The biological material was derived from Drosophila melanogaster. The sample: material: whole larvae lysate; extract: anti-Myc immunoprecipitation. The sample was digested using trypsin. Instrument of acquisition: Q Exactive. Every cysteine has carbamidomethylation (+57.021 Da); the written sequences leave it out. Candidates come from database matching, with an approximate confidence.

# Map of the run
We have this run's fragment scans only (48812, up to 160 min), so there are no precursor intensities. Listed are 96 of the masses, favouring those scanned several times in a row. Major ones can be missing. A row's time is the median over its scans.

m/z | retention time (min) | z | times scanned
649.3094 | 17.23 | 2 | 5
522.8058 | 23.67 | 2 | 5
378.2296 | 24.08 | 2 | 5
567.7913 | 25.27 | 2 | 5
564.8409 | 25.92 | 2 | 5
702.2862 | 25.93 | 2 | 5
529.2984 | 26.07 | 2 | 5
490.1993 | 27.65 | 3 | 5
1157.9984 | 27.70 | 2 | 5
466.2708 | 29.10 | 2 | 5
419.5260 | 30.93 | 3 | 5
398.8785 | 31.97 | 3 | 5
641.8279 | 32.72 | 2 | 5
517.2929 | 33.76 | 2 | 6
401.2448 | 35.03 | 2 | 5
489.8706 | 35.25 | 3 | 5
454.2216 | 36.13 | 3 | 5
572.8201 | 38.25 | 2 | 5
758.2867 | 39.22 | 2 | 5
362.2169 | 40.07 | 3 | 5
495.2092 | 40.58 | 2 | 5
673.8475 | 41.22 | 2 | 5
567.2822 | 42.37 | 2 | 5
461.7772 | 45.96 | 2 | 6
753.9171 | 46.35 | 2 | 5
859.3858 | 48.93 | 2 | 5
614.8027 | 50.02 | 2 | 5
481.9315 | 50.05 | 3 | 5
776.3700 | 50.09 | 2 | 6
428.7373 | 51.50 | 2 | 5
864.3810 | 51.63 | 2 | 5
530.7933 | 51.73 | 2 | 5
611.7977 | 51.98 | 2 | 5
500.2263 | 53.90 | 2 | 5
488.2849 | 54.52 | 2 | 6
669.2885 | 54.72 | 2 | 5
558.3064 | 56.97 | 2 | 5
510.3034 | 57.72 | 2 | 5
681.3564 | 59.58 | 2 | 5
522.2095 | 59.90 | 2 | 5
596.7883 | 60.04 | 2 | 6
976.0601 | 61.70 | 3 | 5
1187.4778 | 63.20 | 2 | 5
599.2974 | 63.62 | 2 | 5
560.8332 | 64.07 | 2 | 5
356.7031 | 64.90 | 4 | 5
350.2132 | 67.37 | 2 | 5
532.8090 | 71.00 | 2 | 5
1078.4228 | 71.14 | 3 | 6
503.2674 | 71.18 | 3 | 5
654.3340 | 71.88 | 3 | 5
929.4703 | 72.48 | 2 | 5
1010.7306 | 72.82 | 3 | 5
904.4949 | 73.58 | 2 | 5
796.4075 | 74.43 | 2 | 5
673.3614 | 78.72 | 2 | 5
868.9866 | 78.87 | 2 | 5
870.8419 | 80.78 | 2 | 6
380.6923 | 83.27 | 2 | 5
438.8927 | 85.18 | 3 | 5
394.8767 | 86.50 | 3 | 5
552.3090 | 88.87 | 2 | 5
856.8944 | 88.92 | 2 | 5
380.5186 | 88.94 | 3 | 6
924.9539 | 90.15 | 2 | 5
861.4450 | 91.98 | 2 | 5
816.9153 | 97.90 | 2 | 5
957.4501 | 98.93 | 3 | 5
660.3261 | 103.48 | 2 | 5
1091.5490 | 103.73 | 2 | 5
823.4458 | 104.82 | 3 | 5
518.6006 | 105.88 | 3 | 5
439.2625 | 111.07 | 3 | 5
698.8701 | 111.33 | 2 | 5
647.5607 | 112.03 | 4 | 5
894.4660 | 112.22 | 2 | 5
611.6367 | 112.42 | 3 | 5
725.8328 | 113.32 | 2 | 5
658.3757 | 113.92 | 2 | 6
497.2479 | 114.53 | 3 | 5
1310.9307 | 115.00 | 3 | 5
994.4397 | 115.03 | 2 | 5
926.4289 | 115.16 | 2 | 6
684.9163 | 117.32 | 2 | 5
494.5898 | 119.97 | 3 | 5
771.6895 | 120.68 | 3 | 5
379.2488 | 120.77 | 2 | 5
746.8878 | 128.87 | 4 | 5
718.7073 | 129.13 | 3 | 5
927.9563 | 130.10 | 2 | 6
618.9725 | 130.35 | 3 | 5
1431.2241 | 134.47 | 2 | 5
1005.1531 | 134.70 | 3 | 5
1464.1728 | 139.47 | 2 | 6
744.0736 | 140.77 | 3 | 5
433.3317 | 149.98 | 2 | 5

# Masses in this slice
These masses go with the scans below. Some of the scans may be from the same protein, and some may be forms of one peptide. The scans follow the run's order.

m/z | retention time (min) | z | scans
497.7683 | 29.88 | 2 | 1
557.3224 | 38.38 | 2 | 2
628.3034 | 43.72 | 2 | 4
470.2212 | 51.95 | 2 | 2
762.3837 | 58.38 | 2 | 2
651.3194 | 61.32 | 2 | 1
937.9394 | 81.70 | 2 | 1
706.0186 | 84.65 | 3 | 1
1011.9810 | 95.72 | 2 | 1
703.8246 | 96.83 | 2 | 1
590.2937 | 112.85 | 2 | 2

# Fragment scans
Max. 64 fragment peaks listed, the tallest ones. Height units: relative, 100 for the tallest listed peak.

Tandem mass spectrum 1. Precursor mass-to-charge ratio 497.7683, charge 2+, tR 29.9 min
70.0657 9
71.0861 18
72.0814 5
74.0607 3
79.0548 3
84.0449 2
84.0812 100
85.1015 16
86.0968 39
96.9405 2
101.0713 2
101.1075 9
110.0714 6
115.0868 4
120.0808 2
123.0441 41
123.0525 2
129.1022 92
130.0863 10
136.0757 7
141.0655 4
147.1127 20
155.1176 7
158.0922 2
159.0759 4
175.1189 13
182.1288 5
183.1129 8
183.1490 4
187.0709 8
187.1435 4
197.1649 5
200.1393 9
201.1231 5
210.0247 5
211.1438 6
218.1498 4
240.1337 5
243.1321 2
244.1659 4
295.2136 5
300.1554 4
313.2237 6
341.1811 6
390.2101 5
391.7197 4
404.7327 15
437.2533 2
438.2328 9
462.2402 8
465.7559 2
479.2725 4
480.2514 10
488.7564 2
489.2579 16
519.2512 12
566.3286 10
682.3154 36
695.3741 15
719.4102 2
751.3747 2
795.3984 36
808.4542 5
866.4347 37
Peptide: KAIYEQSR (99%)
Protein: Protein hu-li tai shao (hts, Q02645)
Marked peaks:
70.0657 9 ?
71.0861 18 ?
72.0814 5 ?
74.0607 3 ?
79.0548 3 ?
84.0449 2 E-H2O immonium
84.0812 100 K-NH3 immonium
85.1015 16 ?
86.0968 39 L/I immonium
96.9405 2 ?
101.0713 2 Q immonium
101.1075 9 a1
110.0714 6 ?
115.0868 4 ?
120.0808 2 ?
123.0441 41 ?
123.0525 2 ?
129.1022 92 ?
130.0863 10 ?
136.0757 7 Y immonium
141.0655 4 ?
147.1127 20 ?
155.1176 7 ?
158.0922 2 y1-NH3
159.0759 4 ?
175.1189 13 y1
182.1288 5 b2-H2O
183.1129 8 b2-NH3
183.1490 4 ?
187.0709 8 ?
187.1435 4 ?
197.1649 5 ?
200.1393 9 b2
201.1231 5 ?
210.0247 5 ?
211.1438 6 ?
218.1498 4 ?
240.1337 5 ?
243.1321 2 ?
244.1659 4 ?
295.2136 5 b3-H2O
300.1554 4 ?
313.2237 6 b3
341.1811 6 ?
390.2101 5 y3
391.7197 4 ?
404.7327 15 ?
437.2533 2 ?
438.2328 9 ?
462.2402 8 ?
465.7559 2 ?
479.2725 4 ?
480.2514 10 ?
488.7564 2 ?
489.2579 16 precursor-NH3++
519.2512 12 y4
566.3286 10 ?
682.3154 36 y5
695.3741 15 ?
719.4102 2 ?
751.3747 2 ?
795.3984 36 y6
808.4542 5 ?
866.4347 37 y7

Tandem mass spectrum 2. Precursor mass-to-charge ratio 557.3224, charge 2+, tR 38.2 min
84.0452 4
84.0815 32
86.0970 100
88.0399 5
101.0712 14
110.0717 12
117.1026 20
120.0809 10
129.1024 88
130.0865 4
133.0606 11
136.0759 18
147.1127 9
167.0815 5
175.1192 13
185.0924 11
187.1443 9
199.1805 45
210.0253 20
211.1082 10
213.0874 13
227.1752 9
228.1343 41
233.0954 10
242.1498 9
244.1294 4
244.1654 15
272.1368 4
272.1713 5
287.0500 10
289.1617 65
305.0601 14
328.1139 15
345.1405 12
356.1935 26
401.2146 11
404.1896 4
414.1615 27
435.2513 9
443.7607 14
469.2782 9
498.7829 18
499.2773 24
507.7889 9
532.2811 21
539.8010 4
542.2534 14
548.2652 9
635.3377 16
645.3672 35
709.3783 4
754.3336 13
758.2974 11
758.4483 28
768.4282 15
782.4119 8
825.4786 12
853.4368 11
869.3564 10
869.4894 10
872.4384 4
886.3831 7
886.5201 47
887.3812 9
Peptide: VQQLIKDNR (99%)
Protein: Protein hu-li tai shao (hts, Q02645)
Marked peaks:
84.0452 4 Q-NH3 immonium
84.0815 32 K-NH3 immonium
86.0970 100 L/I immonium
88.0399 5 D immonium
101.0712 14 Q immonium
110.0717 12 ?
117.1026 20 ?
120.0809 10 ?
129.1024 88 ?
130.0865 4 ?
133.0606 11 ?
136.0759 18 ?
147.1127 9 ?
167.0815 5 ?
175.1192 13 y1
185.0924 11 ?
187.1443 9 ?
199.1805 45 internal LI-CO
210.0253 20 ?
211.1082 10 b2-NH3
213.0874 13 ?
227.1752 9 internal LI
228.1343 41 b2
233.0954 10 ?
242.1498 9 internal QL
244.1294 4 internal KD
244.1654 15 ?
272.1368 4 y2-NH3
272.1713 5 ?
287.0500 10 ?
289.1617 65 y2
305.0601 14 ?
328.1139 15 ?
345.1405 12 ?
356.1935 26 b3
401.2146 11 ?
404.1896 4 y3
414.1615 27 ?
435.2513 9 y7-NH3++
443.7607 14 y7++
469.2782 9 b4
498.7829 18 y8-H2O++
499.2773 24 y8-NH3++
507.7889 9 y8++
532.2811 21 y4
539.8010 4 ?
542.2534 14 ?
548.2652 9 ?
635.3377 16 ?
645.3672 35 y5
709.3783 4 ?
754.3336 13 ?
758.2974 11 ?
758.4483 28 y6
768.4282 15 ?
782.4119 8 ?
825.4786 12 b7
853.4368 11 ?
869.3564 10 ?
869.4894 10 y7-NH3
872.4384 4 ?
886.3831 7 ?
886.5201 47 y7
887.3812 9 ?

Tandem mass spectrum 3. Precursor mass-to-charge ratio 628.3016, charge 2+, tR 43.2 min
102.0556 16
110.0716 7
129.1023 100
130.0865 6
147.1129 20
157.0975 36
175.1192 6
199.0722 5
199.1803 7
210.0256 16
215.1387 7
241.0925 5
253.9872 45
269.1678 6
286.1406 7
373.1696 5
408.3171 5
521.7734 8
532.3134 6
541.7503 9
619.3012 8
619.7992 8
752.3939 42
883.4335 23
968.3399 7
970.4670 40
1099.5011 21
Peptide: GVESMGYAKGEK (99%)
Protein: Protein hu-li tai shao (hts, Q02645)
Marked peaks:
102.0556 16 E immonium
110.0716 7 ?
129.1023 100 a2
130.0865 6 y1-NH3
147.1129 20 y1
157.0975 36 b2
175.1192 6 ?
199.0722 5 ?
199.1803 7 ?
210.0256 16 ?
215.1387 7 ?
241.0925 5 ?
253.9872 45 ?
269.1678 6 ?
286.1406 7 b3
373.1696 5 b4
408.3171 5 ?
521.7734 8 ?
532.3134 6 y5
541.7503 9 y10-NH3++
619.3012 8 precursor-H2O++
619.7992 8 precursor-H2O++ 13C
752.3939 42 y7
883.4335 23 y8
968.3399 7 ?
970.4670 40 y9
1099.5011 21 y10

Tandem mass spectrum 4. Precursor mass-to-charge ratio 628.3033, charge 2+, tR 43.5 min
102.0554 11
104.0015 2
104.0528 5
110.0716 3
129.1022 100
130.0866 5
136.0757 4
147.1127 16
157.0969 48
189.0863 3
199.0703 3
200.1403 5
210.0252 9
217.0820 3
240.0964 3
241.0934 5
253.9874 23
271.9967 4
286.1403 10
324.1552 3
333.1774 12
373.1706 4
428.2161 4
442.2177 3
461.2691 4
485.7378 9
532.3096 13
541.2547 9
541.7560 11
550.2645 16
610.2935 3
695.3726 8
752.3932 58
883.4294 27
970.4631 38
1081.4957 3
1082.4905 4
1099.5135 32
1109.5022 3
Same precursor as scan 3 and at about the same time. Recurring here: that scan's b3, b4, y1, y5, y7, y8, y9 and y10.
Peptide: GVESMGYAKGEK (99%)
Protein: Protein hu-li tai shao (hts, Q02645)
Marked peaks:
102.0554 11 E immonium
104.0015 2 ?
104.0528 5 M immonium
110.0716 3 ?
129.1022 100 a2
130.0866 5 y1-NH3
136.0757 4 Y immonium
147.1127 16 y1
157.0969 48 b2
189.0863 3 internal ES-CO
199.0703 3 internal ES-H2O
200.1403 5 internal AK
210.0252 9 ?
217.0820 3 internal ES
240.0964 3 ?
241.0934 5 ?
253.9874 23 ?
271.9967 4 ?
286.1403 10 b3
324.1552 3 ?
333.1774 12 y3
373.1706 4 b4
428.2161 4 ?
442.2177 3 y8++
461.2691 4 y4
485.7378 9 y9++
532.3096 13 y5
541.2547 9 y10-H2O++
541.7560 11 y10-H2O++ 13C
550.2645 16 y10++
610.2935 3 ?
695.3726 8 y6
752.3932 58 y7
883.4294 27 y8
970.4631 38 y9
1081.4957 3 y10-H2O
1082.4905 4 y10-NH3
1099.5135 32 y10
1109.5022 3 b11

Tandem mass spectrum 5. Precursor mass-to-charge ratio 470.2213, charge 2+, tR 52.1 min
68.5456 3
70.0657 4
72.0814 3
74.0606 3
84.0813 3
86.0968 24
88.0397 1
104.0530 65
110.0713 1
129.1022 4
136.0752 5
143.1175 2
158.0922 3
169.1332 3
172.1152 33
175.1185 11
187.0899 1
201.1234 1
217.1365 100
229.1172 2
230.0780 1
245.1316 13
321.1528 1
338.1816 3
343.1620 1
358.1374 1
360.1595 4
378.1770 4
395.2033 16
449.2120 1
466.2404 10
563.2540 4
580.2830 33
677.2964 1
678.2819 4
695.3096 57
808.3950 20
Peptide: MLDNAGYR (99%)
Protein: Protein hu-li tai shao (hts, Q02645)
Marked peaks:
68.5456 3 ?
70.0657 4 ?
72.0814 3 ?
74.0606 3 ?
84.0813 3 ?
86.0968 24 L/I immonium
88.0397 1 D immonium
104.0530 65 M immonium
110.0713 1 ?
129.1022 4 ?
136.0752 5 Y immonium
143.1175 2 ?
158.0922 3 y1-NH3
169.1332 3 ?
172.1152 33 ?
175.1185 11 y1
187.0899 1 ?
201.1234 1 internal LD-CO
217.1365 100 a2
229.1172 2 internal LD
230.0780 1 internal DN
245.1316 13 b2
321.1528 1 y2-NH3
338.1816 3 y2
343.1620 1 internal LDN
358.1374 1 internal DNAG
360.1595 4 b3
378.1770 4 y3-NH3
395.2033 16 y3
449.2120 1 y4-NH3
466.2404 10 y4
563.2540 4 y5-NH3
580.2830 33 y5
677.2964 1 y6-H2O
678.2819 4 y6-NH3
695.3096 57 y6
808.3950 20 y7

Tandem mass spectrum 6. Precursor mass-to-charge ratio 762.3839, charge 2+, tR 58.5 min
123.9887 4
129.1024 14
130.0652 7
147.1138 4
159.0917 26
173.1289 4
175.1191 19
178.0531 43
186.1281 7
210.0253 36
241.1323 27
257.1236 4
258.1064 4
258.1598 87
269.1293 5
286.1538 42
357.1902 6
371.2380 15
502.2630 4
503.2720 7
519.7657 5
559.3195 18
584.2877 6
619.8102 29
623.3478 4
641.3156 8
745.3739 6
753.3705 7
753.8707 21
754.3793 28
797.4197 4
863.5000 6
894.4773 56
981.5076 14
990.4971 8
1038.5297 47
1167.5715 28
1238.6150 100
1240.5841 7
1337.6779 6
Peptide: WVAEGSPTHSTPVR (99%)
Protein: Protein hu-li tai shao (hts, Q02645)
Marked peaks:
123.9887 4 ?
129.1024 14 ?
130.0652 7 ?
147.1138 4 ?
159.0917 26 W immonium
173.1289 4 ?
175.1191 19 y1
178.0531 43 ?
186.1281 7 ?
210.0253 36 ?
241.1323 27 ?
257.1236 4 ?
258.1064 4 internal AEG
258.1598 87 a2
269.1293 5 ?
286.1538 42 b2
357.1902 6 b3
371.2380 15 y3
502.2630 4 ?
503.2720 7 ?
519.7657 5 y10++
559.3195 18 y5
584.2877 6 y11++
619.8102 29 y12++
623.3478 4 ?
641.3156 8 ?
745.3739 6 ?
753.3705 7 precursor-H2O++
753.8707 21 precursor-NH3++
754.3793 28 precursor-NH3++ 13C
797.4197 4 y7
863.5000 6 ?
894.4773 56 y8
981.5076 14 y9
990.4971 8 ?
1038.5297 47 y10
1167.5715 28 y11
1238.6150 100 y12
1240.5841 7 ?
1337.6779 6 y13

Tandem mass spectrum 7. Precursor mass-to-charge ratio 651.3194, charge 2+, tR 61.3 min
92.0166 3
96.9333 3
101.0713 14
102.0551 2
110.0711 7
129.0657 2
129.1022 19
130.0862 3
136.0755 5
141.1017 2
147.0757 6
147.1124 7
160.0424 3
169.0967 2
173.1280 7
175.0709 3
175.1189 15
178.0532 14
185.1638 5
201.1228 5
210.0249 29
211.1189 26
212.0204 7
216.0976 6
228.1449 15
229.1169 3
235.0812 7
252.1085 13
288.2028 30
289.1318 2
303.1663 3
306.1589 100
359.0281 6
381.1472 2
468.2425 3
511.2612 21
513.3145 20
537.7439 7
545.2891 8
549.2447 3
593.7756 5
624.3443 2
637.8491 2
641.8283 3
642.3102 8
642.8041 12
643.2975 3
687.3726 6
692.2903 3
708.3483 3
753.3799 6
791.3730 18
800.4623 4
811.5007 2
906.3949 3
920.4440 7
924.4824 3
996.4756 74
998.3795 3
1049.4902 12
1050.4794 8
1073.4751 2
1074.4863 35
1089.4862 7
Peptide: ARPADIEQDMR (99%)
Protein: Protein hu-li tai shao (hts, Q02645)
Marked peaks:
92.0166 3 ?
96.9333 3 ?
101.0713 14 Q immonium
102.0551 2 E immonium
110.0711 7 ?
129.0657 2 ?
129.1022 19 ?
130.0862 3 ?
136.0755 5 ?
141.1017 2 internal PA-CO
147.0757 6 ?
147.1124 7 ?
160.0424 3 ?
169.0967 2 internal PA
173.1280 7 ?
175.0709 3 ?
175.1189 15 y1
178.0532 14 ?
185.1638 5 ?
201.1228 5 internal DI-CO
210.0249 29 ?
211.1189 26 b2-NH3
212.0204 7 ?
216.0976 6 ?
228.1449 15 b2
229.1169 3 internal DI
235.0812 7 ?
252.1085 13 ?
288.2028 30 ?
289.1318 2 y2-NH3
303.1663 3 ?
306.1589 100 y2
359.0281 6 ?
381.1472 2 ?
468.2425 3 ?
511.2612 21 b5
513.3145 20 ?
537.7439 7 y9++
545.2891 8 ?
549.2447 3 y4
593.7756 5 ?
624.3443 2 b6
637.8491 2 ?
641.8283 3 ?
642.3102 8 precursor-H2O++
642.8041 12 precursor-NH3++
643.2975 3 ?
687.3726 6 ?
692.2903 3 ?
708.3483 3 ?
753.3799 6 b7
791.3730 18 y6
800.4623 4 ?
811.5007 2 ?
906.3949 3 y7
920.4440 7 ?
924.4824 3 ?
996.4756 74 b9
998.3795 3 ?
1049.4902 12 ?
1050.4794 8 ?
1073.4751 2 ?
1074.4863 35 y9
1089.4862 7 ?

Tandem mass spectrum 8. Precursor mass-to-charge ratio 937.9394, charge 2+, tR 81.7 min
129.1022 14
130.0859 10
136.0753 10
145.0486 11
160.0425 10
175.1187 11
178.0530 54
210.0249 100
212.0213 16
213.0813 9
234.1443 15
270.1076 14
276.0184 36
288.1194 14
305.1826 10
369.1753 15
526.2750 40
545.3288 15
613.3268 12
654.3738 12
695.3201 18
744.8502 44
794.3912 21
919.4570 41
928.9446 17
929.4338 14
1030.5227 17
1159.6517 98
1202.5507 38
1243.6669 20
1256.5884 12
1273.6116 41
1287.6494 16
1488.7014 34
Peptide: DATVSQAGDHVVMMGAASK (99%)
Protein: Protein hu-li tai shao (hts, Q02645)
Marked peaks:
129.1022 14 y1-H2O
130.0859 10 y1-NH3
136.0753 10 ?
145.0486 11 ?
160.0425 10 ?
175.1187 11 ?
178.0530 54 ?
210.0249 100 ?
212.0213 16 ?
213.0813 9 ?
234.1443 15 y2
270.1076 14 b3-H2O
276.0184 36 ?
288.1194 14 b3
305.1826 10 y3
369.1753 15 b4-H2O
526.2750 40 ?
545.3288 15 ?
613.3268 12 ?
654.3738 12 ?
695.3201 18 y7
744.8502 44 y15++
794.3912 21 y8
919.4570 41 ?
928.9446 17 precursor-H2O++
929.4338 14 precursor-NH3++
1030.5227 17 y10
1159.6517 98 ?
1202.5507 38 y12
1243.6669 20 ?
1256.5884 12 y13-NH3
1273.6116 41 y13
1287.6494 16 ?
1488.7014 34 y15

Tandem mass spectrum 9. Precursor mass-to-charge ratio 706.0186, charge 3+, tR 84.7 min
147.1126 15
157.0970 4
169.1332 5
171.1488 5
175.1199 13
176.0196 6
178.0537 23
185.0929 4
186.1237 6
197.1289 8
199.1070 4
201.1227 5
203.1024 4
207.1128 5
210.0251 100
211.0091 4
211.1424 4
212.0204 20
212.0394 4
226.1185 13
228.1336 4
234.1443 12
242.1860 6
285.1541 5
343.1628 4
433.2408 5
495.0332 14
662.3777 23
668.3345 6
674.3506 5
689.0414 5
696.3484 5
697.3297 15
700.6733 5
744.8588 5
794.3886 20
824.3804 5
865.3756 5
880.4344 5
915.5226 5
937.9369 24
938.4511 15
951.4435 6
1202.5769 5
Compared with scan 8, this peptide measures about 241.17 Da heavier. Shared peaks include that scan's y2, y8 and y12.
Peptide: LKDATVSQAGDHVVMMGAASK (90%)
Protein: Protein hu-li tai shao (hts, Q02645)
Marked peaks:
147.1126 15 y1
157.0970 4 ?
169.1332 5 ?
171.1488 5 ?
175.1199 13 ?
176.0196 6 ?
178.0537 23 ?
185.0929 4 ?
186.1237 6 ?
197.1289 8 ?
199.1070 4 ?
201.1227 5 ?
203.1024 4 ?
207.1128 5 ?
210.0251 100 ?
211.0091 4 ?
211.1424 4 ?
212.0204 20 ?
212.0394 4 ?
226.1185 13 ?
228.1336 4 ?
234.1443 12 y2
242.1860 6 b2
285.1541 5 ?
343.1628 4 ?
433.2408 5 y5
495.0332 14 ?
662.3777 23 ?
668.3345 6 ?
674.3506 5 ?
689.0414 5 ?
696.3484 5 ?
697.3297 15 ?
700.6733 5 ?
744.8588 5 ?
794.3886 20 y8
824.3804 5 ?
865.3756 5 ?
880.4344 5 y18++
915.5226 5 ?
937.9369 24 y19++
938.4511 15 ?
951.4435 6 ?
1202.5769 5 y12

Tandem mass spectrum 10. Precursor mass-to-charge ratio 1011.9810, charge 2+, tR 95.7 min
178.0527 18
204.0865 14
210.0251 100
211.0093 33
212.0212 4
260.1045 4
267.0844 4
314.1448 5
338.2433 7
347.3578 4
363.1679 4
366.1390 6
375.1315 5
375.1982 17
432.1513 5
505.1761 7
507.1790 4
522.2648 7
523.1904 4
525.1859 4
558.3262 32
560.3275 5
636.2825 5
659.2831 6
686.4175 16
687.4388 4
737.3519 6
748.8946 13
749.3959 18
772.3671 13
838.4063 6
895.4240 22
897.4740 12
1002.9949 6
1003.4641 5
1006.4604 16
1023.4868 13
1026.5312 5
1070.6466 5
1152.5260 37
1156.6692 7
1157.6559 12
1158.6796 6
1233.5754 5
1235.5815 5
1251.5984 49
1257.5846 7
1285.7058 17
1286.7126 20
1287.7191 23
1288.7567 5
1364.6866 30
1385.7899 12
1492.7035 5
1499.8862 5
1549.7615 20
Peptide: VDMQGQIVEQGTTNFGGNK (99%)
Protein: Protein hu-li tai shao (hts, Q02645)
Marked peaks:
178.0527 18 ?
204.0865 14 ?
210.0251 100 ?
211.0093 33 ?
212.0212 4 ?
260.1045 4 ?
267.0844 4 ?
314.1448 5 internal QGQ
338.2433 7 ?
347.3578 4 ?
363.1679 4 internal TNF
366.1390 6 ?
375.1315 5 internal DMQ
375.1982 17 y4
432.1513 5 ?
505.1761 7 ?
507.1790 4 ?
522.2648 7 y5
523.1904 4 ?
525.1859 4 ?
558.3262 32 ?
560.3275 5 ?
636.2825 5 ?
659.2831 6 b6
686.4175 16 ?
687.4388 4 ?
737.3519 6 y7
748.8946 13 ?
749.3959 18 ?
772.3671 13 b7
838.4063 6 y8
895.4240 22 y9
897.4740 12 ?
1002.9949 6 ?
1003.4641 5 precursor-NH3++
1006.4604 16 y10-NH3
1023.4868 13 y10
1026.5312 5 ?
1070.6466 5 ?
1152.5260 37 y11
1156.6692 7 ?
1157.6559 12 ?
1158.6796 6 ?
1233.5754 5 y12-H2O
1235.5815 5 ?
1251.5984 49 y12
1257.5846 7 ?
1285.7058 17 ?
1286.7126 20 ?
1287.7191 23 ?
1288.7567 5 ?
1364.6866 30 y13
1385.7899 12 ?
1492.7035 5 ?
1499.8862 5 ?
1549.7615 20 y15

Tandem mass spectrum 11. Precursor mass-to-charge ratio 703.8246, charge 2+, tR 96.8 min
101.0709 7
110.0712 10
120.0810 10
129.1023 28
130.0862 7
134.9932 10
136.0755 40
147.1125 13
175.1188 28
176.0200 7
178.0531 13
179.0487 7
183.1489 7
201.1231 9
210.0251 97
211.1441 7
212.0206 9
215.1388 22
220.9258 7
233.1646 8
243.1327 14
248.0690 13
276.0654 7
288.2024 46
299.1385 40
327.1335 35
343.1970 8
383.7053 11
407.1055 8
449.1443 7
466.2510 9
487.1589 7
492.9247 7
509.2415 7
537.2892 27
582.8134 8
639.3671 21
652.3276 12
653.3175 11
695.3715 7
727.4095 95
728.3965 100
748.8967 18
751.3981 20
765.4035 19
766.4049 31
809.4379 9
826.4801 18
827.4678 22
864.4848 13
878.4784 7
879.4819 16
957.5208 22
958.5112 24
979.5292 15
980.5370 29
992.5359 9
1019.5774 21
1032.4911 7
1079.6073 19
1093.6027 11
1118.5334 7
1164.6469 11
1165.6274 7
Peptide: SSNCMVPIN(deam)DIR (60%) / SSN(deam)CMVPINDIR (10%)
The fragments leave the site open.
Protein: Protein hu-li tai shao (hts, Q02645), if the peptide is right
Marked peaks for the leading candidate:
101.0709 7 ?
110.0712 10 ?
120.0810 10 ?
129.1023 28 ?
130.0862 7 ?
134.9932 10 ?
136.0755 40 ?
147.1125 13 ?
175.1188 28 y1
176.0200 7 ?
178.0531 13 ?
179.0487 7 ?
183.1489 7 ?
201.1231 9 ?
210.0251 97 ?
211.1441 7 ?
212.0206 9 ?
215.1388 22 ?
220.9258 7 ?
233.1646 8 ?
243.1327 14 ?
248.0690 13 ?
276.0654 7 ?
288.2024 46 y2
299.1385 40 ?
327.1335 35 ?
343.1970 8 ?
383.7053 11 ?
407.1055 8 ?
449.1443 7 b4
466.2510 9 ?
487.1589 7 ?
492.9247 7 ?
509.2415 7 ?
537.2892 27 ?
582.8134 8 ?
639.3671 21 ?
652.3276 12 ?
653.3175 11 ?
695.3715 7 ?
727.4095 95 ?
728.3965 100 y6
748.8967 18 ?
751.3981 20 ?
765.4035 19 ?
766.4049 31 ?
809.4379 9 ?
826.4801 18 ?
827.4678 22 y7
864.4848 13 ?
878.4784 7 ?
879.4819 16 ?
957.5208 22 ?
958.5112 24 y8
979.5292 15 ?
980.5370 29 ?
992.5359 9 ?
1019.5774 21 ?
1032.4911 7 ?
1079.6073 19 ?
1093.6027 11 ?
1118.5334 7 y9
1164.6469 11 ?
1165.6274 7 ?

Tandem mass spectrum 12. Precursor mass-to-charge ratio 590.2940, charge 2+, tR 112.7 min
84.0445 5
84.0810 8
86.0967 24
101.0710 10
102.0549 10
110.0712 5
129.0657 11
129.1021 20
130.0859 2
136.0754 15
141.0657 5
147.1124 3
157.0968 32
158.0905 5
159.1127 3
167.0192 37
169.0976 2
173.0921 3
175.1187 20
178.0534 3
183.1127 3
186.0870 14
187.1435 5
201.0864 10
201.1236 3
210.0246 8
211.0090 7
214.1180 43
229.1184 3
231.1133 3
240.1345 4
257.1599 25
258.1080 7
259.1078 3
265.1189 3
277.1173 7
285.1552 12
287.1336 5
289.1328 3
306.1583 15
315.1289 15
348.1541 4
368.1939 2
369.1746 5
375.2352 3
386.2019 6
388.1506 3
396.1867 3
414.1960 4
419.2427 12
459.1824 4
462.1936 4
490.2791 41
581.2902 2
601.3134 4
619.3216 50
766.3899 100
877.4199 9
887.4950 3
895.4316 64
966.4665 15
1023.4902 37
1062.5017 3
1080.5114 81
Peptide: VGGAEFEALMR (99%)
Protein: Protein hu-li tai shao (hts, Q02645)
Marked peaks:
84.0445 5 E-H2O immonium
84.0810 8 ?
86.0967 24 L/I immonium
101.0710 10 internal GA-CO
102.0549 10 E immonium
110.0712 5 ?
129.0657 11 internal GA
129.1021 20 a2
130.0859 2 ?
136.0754 15 ?
141.0657 5 ?
147.1124 3 ?
157.0968 32 b2
158.0905 5 y1-NH3
159.1127 3 ?
167.0192 37 ?
169.0976 2 ?
173.0921 3 internal AE-CO
175.1187 20 y1
178.0534 3 ?
183.1127 3 ?
186.0870 14 internal GGA
187.1435 5 ?
201.0864 10 internal AE
201.1236 3 ?
210.0246 8 ?
211.0090 7 ?
214.1180 43 b3
229.1184 3 ?
231.1133 3 ?
240.1345 4 ?
257.1599 25 a4
258.1080 7 internal GAE
259.1078 3 internal EF-H2O
265.1189 3 ?
277.1173 7 internal EF
285.1552 12 b4
287.1336 5 ?
289.1328 3 y2-NH3
306.1583 15 y2
315.1289 15 internal GGAE
348.1541 4 internal AEF
368.1939 2 ?
369.1746 5 ?
375.2352 3 ?
386.2019 6 a5
388.1506 3 ?
396.1867 3 b5-H2O
414.1960 4 b5
419.2427 12 y3
459.1824 4 ?
462.1936 4 ?
490.2791 41 y4
581.2902 2 precursor-H2O++
601.3134 4 y5-H2O
619.3216 50 y5
766.3899 100 y6
877.4199 9 y7-H2O
887.4950 3 ?
895.4316 64 y7
966.4665 15 y8
1023.4902 37 y9
1062.5017 3 y10-H2O
1080.5114 81 y10

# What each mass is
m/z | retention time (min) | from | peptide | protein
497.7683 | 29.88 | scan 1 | KAIYEQSR | hts
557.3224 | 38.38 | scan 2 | VQQLIKDNR | hts
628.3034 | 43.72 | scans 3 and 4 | GVESMGYAKGEK | hts
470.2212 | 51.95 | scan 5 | MLDNAGYR | hts
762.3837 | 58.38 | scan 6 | WVAEGSPTHSTPVR | hts
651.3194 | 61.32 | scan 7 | ARPADIEQDMR | hts
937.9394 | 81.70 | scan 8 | DATVSQAGDHVVMMGAASK | hts
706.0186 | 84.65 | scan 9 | LKDATVSQAGDHVVMMGAASK | hts
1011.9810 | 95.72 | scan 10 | VDMQGQIVEQGTTNFGGNK | hts
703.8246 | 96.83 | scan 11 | SSNCMVPIN(deam)DIR (uncertain) | hts, if the peptide is right
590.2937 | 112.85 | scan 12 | VGGAEFEALMR | hts

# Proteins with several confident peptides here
- Scans 1, 2, 3, 4, 5, 6, 7, 8, 9, 10 and 12: 10 peptides of Protein hu-li tai shao (hts, Q02645). These scans cover residues 25-35, 106-117, 174-192, 321-328, 370-388, 473-486, 506-514 and 539-559 of its 1156 residues. Scan 11 may belong here too.